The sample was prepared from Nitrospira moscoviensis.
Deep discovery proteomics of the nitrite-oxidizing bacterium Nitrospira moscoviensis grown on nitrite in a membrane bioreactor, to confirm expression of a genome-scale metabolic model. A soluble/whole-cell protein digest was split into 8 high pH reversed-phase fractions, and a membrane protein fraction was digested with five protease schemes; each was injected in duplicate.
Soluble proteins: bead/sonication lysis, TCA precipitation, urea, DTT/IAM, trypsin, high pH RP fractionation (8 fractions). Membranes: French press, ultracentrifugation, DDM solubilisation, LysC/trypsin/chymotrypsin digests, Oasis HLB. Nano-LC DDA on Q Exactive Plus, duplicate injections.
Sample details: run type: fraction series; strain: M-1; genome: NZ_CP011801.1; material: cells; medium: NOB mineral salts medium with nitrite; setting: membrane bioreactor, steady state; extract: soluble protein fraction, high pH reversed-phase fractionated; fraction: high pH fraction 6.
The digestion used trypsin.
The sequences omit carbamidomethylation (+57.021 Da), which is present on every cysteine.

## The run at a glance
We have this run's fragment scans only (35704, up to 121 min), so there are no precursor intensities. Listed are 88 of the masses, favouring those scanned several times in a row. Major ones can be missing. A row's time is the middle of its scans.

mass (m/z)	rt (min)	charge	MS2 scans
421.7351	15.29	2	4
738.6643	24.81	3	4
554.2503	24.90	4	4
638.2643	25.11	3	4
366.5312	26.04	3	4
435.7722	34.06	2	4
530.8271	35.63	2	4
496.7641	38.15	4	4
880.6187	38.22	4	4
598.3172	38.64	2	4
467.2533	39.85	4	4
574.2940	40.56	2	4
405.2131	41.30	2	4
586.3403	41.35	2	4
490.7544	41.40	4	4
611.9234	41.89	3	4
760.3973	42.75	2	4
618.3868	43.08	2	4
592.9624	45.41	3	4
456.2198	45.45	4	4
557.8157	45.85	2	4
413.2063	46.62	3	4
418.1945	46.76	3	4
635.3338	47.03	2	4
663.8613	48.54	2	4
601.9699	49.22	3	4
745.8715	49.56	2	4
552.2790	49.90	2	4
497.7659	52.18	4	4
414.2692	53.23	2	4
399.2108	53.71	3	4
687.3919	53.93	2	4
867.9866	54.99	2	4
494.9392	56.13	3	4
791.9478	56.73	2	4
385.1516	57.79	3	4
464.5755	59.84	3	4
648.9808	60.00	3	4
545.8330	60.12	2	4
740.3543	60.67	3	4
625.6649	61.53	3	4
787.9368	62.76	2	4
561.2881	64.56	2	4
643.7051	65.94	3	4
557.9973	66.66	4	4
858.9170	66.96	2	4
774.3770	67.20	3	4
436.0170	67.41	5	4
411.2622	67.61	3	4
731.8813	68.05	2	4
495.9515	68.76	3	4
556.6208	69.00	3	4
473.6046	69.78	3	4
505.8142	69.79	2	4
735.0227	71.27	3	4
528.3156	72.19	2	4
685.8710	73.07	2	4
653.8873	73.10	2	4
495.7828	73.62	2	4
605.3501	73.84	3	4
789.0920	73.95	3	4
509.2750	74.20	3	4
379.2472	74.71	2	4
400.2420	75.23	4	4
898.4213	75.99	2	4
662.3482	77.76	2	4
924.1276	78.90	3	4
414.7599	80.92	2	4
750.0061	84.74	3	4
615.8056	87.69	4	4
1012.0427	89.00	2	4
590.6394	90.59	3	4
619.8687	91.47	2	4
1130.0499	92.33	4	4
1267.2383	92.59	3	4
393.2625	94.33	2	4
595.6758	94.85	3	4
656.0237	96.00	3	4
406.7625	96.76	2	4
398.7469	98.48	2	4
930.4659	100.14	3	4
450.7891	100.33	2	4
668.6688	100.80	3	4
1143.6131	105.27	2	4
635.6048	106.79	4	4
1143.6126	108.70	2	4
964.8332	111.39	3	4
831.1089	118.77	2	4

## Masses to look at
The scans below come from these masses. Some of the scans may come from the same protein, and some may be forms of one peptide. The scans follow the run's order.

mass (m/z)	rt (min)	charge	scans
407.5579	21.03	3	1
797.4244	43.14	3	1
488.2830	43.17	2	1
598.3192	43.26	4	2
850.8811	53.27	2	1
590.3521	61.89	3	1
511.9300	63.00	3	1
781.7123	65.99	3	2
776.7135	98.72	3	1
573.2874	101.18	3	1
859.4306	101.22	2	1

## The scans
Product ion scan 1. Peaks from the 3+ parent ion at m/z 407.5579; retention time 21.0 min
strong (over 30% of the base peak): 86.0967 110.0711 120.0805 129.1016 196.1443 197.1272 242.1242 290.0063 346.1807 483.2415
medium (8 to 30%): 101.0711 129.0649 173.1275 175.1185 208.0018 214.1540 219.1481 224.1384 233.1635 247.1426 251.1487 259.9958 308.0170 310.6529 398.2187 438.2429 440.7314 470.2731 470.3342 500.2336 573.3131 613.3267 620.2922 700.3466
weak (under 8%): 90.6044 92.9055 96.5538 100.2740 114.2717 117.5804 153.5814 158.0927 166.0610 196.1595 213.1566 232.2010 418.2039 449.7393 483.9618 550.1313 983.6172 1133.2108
Suggested sequence: QIVFLHHGGGR
Probability correct: 0.99
From: Chemiosmotic efflux system B protein B (cebB, A0A0K2GBU7)
Ions assigned: 86.0967: immonium L/I | 101.0711: a1 | 110.0711: immonium H | 120.0805: immonium F | 158.0927: y1-NH3 | 175.1185: y1 | 214.1540: a2 | 219.1481: int VF-CO | 224.1384: b2-H2O | 242.1242: y5 2+ | 247.1426: int VF | 251.1487: int LH | 310.6529: y6 2+ | 346.1807: y4 | 398.2187: int FLH | 438.2429: b7 2+ | 440.7314: y8 2+ | 470.2731: b4-H2O | 483.2415: y5 | 620.2922: y6

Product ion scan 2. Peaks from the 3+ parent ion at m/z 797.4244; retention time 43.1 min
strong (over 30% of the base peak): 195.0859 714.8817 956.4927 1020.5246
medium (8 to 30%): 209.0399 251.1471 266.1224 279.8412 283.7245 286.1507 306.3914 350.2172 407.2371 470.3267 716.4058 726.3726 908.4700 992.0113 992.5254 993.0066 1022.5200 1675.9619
Suggested sequence: VLHGAPIASDSRGEAAAAPGSLSVR as its M+1 isotope
Probability correct: 0.60
From: tRNA pseudouridine synthase B (truB, A0A0K2GIZ8), if the peptide is right
Ions assigned: 195.0859: int HG | 251.1471: int LH | 266.1224: int HGA | 350.2172: b3 | 407.2371: b4 | 714.8817: y15 2+ | 726.3726: y23 3+ | 956.4927: y20 2+ | 992.0113: y21 2+ | 1020.5246: y22 2+

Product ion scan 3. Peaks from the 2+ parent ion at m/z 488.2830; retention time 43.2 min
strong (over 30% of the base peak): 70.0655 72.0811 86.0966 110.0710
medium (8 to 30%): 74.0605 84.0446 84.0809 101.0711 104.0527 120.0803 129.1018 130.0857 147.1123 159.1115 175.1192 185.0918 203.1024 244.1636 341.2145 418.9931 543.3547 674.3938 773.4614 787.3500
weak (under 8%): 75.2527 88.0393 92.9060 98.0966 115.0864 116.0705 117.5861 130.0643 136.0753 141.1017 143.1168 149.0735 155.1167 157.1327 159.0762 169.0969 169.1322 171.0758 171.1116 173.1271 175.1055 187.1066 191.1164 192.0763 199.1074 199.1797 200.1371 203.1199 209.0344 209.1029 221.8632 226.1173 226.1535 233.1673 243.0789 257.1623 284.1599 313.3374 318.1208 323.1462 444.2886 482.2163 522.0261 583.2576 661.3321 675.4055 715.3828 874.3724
Suggested sequence: TTVMVGLVR
Probability correct: 0.98
From: Cobyrinate a,c-diamide synthase (cobB, A0A0K2GAQ6)
Ions assigned: 72.0811: immonium V | 74.0605: a1 | 86.0966: immonium L/I | 104.0527: immonium M | 175.1055: a2 | 175.1192: y1 | 185.0918: b2-H2O | 203.1024: b2 | 284.1599: b3-H2O | 444.2886: y4 | 543.3547: y5 | 674.3938: y6 | 773.4614: y7
Further peaks fit a co-eluting peptide: VSGFTFCR/2 at m/z 487.23, with 187.1066: b2 | 482.2163: y3 | 583.2576: y4 | 787.3500: y6 | 874.3724: y7

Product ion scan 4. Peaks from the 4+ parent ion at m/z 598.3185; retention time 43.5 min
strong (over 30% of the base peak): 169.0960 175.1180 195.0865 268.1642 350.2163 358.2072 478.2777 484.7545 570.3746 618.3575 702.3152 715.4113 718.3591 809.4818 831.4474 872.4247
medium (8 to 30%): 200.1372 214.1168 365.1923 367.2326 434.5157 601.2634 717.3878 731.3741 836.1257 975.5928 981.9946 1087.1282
Suggested sequence: VLHGAPIASDSRGEAAAAPGSLSVR as its M+1 isotope
Probability correct: 0.90
From: tRNA pseudouridine synthase B (truB, A0A0K2GIZ8)
Ions assigned: 169.0960: int AP | 175.1180: y1 | 195.0865: int HG | 214.1168: int AAA | 350.2163: b3 | 358.2072: y7 2+ | 478.2777: b5 | 618.3575: y6 | 715.4113: y7 | 731.3741: b15 2+

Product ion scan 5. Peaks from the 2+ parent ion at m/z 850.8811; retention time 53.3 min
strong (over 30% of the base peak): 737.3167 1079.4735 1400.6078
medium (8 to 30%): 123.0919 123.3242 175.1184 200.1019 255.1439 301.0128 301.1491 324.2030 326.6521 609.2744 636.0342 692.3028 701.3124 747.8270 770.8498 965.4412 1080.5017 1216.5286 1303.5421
Suggested sequence: AAGTPSHNLDGWMMGR
Probability correct: 0.99
From: Cobyrinate a,c-diamide synthase (cobB, A0A0K2GAQ6)
Ions assigned: 175.1184: y1 | 200.1019: b3 | 301.1491: b4 | 692.3028: y12-NH3 2+ | 737.3167: y6 | 770.8498: y14-H2O 2+ | 965.4412: y8 | 1079.4735: y9 | 1216.5286: y10 | 1303.5421: y11 | 1400.6078: y12

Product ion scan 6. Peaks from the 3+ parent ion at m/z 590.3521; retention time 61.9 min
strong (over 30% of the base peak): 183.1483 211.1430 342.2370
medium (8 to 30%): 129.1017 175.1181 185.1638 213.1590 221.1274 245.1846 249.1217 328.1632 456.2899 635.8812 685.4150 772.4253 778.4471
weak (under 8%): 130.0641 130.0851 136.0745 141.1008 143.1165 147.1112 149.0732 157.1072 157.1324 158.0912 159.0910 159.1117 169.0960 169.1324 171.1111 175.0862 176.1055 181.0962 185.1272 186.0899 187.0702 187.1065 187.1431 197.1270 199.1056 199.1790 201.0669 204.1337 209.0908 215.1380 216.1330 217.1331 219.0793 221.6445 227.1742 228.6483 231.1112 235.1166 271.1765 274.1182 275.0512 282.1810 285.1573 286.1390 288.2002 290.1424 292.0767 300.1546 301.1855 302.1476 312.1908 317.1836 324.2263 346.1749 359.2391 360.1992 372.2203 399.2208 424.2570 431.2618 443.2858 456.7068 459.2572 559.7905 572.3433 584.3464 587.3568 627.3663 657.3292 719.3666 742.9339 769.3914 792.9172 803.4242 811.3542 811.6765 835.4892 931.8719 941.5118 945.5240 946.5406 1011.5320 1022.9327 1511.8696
Suggested sequence: VLADVPPLPERPVPIR as its M+1 isotope
Probability correct: 0.90
From: Pseudouridine synthase (ymfC, A0A0K2GA05)
Ions assigned: 157.1072: y1-H2O | 158.0912: y1-NH3 | 175.1181: y1 | 185.1638: a2 | 213.1590: b2 | 271.1765: y2-NH3 | 286.1390: int ADV | 288.2002: y2 | 300.1546: int LAD | 399.2208: b4 | 584.3464: precursor-NH3 3+ | 587.3568: y10 2+ | 627.3663: y11-NH3 2+ | 635.8812: y11 2+ | 685.4150: y12 2+ | 742.9339: y13 2+ | 778.4471: y14 2+ | 946.5406: y8-NH3

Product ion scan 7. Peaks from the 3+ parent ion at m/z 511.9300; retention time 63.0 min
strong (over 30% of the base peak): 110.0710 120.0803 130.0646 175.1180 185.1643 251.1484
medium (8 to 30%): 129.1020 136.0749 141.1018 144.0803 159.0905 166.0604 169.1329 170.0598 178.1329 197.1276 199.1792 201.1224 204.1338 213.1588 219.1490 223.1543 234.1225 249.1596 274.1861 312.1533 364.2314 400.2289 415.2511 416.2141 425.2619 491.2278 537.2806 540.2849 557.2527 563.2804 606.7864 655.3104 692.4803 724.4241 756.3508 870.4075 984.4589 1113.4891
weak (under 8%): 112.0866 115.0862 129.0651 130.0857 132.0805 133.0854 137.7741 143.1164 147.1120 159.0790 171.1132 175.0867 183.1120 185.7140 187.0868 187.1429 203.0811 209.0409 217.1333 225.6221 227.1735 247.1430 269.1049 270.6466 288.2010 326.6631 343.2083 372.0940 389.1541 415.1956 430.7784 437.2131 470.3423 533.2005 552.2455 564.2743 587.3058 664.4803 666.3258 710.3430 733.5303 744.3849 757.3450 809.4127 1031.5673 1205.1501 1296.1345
Suggested sequence: LHLWDITDDHIR
Probability correct: 0.99
From: Chemiosmotic efflux system B protein B (cebB, A0A0K2GBU7)
Ions assigned: 110.0710: immonium H | 112.0866: immonium R-NH3 | 159.0905: immonium W | 175.1180: y1 | 223.1543: a2 | 251.1484: b2 | 270.6466: y4 2+ | 288.2010: y2 | 364.2314: b3 | 415.1956: int LWD | 425.2619: y3 | 540.2849: y4 | 655.3104: y5 | 756.3508: y6 | 984.4589: y8
Further peaks fit a co-eluting peptide: VIVFFPDGK/2 at m/z 511.29, with 147.1120: y1 | 204.1338: y2 | 213.1588: b2 | 416.2141: y4 | 563.2804: y5 | 710.3430: y6 | 809.4127: y7

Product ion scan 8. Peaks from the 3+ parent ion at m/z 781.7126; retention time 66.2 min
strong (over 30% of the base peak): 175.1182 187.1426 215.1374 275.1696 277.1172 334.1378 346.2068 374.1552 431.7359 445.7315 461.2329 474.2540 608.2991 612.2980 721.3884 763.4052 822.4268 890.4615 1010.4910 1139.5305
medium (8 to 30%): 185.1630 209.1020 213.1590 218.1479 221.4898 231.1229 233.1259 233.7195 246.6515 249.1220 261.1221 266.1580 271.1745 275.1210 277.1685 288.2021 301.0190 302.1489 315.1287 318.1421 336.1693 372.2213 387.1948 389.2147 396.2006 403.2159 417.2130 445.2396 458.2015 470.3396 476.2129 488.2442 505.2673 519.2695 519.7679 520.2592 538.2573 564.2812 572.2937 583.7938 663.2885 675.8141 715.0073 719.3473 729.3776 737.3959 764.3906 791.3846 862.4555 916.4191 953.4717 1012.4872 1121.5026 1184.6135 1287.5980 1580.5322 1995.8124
Suggested sequence: none found

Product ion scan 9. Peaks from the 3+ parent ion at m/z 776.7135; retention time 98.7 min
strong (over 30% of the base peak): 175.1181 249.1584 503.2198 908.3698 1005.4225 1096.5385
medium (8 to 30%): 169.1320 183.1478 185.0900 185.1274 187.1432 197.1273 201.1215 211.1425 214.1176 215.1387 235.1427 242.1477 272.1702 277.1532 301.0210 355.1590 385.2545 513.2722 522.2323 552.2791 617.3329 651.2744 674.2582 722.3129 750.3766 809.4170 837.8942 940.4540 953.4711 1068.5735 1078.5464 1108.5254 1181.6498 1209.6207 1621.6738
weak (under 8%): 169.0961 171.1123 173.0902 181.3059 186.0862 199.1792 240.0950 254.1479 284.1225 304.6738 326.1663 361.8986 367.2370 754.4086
Suggested sequence: TLDGTLHAMVGLIPGEAEMTDR as its M+1 isotope
Probability correct: 0.99
From: Cobyrinate a,c-diamide synthase (cobB, A0A0K2GAQ6)
Ions assigned: 171.1123: int GL | 175.1181: y1 | 183.1478: int IP-CO | 187.1432: a2 | 197.1273: b2-H2O | 211.1425: int IP | 215.1387: b2 | 284.1225: int PGE | 355.1590: int PGEA | 503.2198: y9 2+ | 522.2323: y4 | 651.2744: y5 | 722.3129: y6 | 809.4170: b8 | 908.3698: y8 | 940.4540: b9 | 1005.4225: y9 | 1078.5464: b11-H2O | 1096.5385: b11 | 1209.6207: b12

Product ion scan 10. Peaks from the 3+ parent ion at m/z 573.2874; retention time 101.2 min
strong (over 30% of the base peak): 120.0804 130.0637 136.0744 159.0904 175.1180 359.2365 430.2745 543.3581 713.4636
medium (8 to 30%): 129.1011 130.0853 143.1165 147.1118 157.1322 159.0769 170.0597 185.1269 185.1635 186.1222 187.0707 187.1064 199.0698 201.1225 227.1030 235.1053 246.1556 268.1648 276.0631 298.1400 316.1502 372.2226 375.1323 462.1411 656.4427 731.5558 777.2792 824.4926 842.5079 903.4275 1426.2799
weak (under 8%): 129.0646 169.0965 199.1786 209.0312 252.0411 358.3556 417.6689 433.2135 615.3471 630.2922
Suggested sequence: VSEWCDVEGILALAR
Probability correct: 0.99
From: Cobyrinate a,c-diamide synthase (cobB, A0A0K2GAQ6)
Ions assigned: 157.1322: int LA-CO | 159.0769: int EG-CO | 159.0904: immonium W | 169.0965: b2-H2O | 175.1180: y1 | 185.1269: int LA | 187.0707: int EG | 187.1064: b2 | 246.1556: y2 | 276.0631: int CD | 298.1400: b3-H2O | 316.1502: b3 | 359.2365: y3 | 375.1323: int CDV | 430.2745: y4 | 462.1411: int WCD | 543.3581: y5 | 656.4427: y6 | 713.4636: y7 | 777.2792: b6 | 824.4926: y8-H2O | 842.5079: y8

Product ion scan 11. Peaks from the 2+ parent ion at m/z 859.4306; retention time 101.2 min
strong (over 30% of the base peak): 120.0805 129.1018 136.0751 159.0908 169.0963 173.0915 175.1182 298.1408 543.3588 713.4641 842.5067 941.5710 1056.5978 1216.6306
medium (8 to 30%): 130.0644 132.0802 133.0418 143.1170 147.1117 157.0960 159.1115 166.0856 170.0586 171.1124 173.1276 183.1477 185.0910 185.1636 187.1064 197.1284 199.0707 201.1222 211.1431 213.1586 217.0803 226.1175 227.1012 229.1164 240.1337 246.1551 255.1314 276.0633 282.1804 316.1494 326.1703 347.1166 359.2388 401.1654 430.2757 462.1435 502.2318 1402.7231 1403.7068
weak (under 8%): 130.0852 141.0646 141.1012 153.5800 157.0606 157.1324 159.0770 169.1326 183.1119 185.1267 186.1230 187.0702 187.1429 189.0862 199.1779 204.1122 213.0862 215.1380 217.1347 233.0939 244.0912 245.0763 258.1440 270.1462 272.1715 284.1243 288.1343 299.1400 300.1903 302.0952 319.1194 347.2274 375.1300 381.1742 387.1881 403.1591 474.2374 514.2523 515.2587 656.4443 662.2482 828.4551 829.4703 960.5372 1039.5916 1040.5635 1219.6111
Same neutral mass as scan 10, at another charge and at about the same time. The peaks in common include scan 10's y1, y2, y3, y4, y5, y6, y7 and y8.
Suggested sequence: VSEWCDVEGILALAR
Probability correct: 0.99
From: Cobyrinate a,c-diamide synthase (cobB, A0A0K2GAQ6)
Ions assigned: 133.0418: immonium C(cam) | 143.1170: int GI-CO | 157.1324: int LA-CO | 159.0770: int EG-CO | 159.0908: immonium W | 159.1115: a2 | 169.0963: b2-H2O | 171.1124: int GI | 175.1182: y1 | 185.1267: int LA | 187.0702: int EG | 187.1064: b2 | 189.0862: int SE-CO | 199.0707: int SE-H2O | 201.1222: int VE-CO | 217.0803: int SE | 229.1164: int VE | 246.1551: y2 | 276.0633: int CD | 298.1408: b3-H2O | 316.1494: b3 | 319.1194: int WC-CO | 347.1166: int WC | 359.2388: y3 | 375.1300: int CDV | 401.1654: int DVEG | 403.1591: int SEW | 430.2757: y4 | 462.1435: int WCD | 502.2318: b4 | 543.3588: y5 | 656.4443: y6 | 713.4641: y7 | 842.5067: y8 | 941.5710: y9 | 1056.5978: y10 | 1216.6306: y11

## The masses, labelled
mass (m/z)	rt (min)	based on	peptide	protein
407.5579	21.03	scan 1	QIVFLHHGGGR	cebB
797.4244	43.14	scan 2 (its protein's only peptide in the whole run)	VLHGAPIASDSRGEAAAAPGSLSVR as its M+1 isotope (uncertain)	truB, if the peptide is right (rests on one peptide)
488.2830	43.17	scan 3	TTVMVGLVR	cobB
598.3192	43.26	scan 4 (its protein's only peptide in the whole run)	VLHGAPIASDSRGEAAAAPGSLSVR as its M+1 isotope	truB (rests on one peptide)
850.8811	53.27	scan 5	AAGTPSHNLDGWMMGR	cobB
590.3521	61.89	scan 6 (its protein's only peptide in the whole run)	VLADVPPLPERPVPIR as its M+1 isotope	ymfC (rests on one peptide)
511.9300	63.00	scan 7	LHLWDITDDHIR	cebB
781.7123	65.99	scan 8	not assigned	-
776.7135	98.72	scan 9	TLDGTLHAMVGLIPGEAEMTDR as its M+1 isotope	cobB
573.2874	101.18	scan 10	VSEWCDVEGILALAR	cobB
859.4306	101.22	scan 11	VSEWCDVEGILALAR	cobB

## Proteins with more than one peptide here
- Scans 1 and 7: 2 peptides of Chemiosmotic efflux system B protein B (cebB, A0A0K2GBU7). These scans cover residues 199-210 and 353-363 of its 418 residues.
- Scans 3, 5, 9, 10 and 11: 4 peptides of Cobyrinate a,c-diamide synthase (cobB, A0A0K2GAQ6). These scans cover residues 18-26, 53-68, 212-226 and 342-363 of its 458 residues.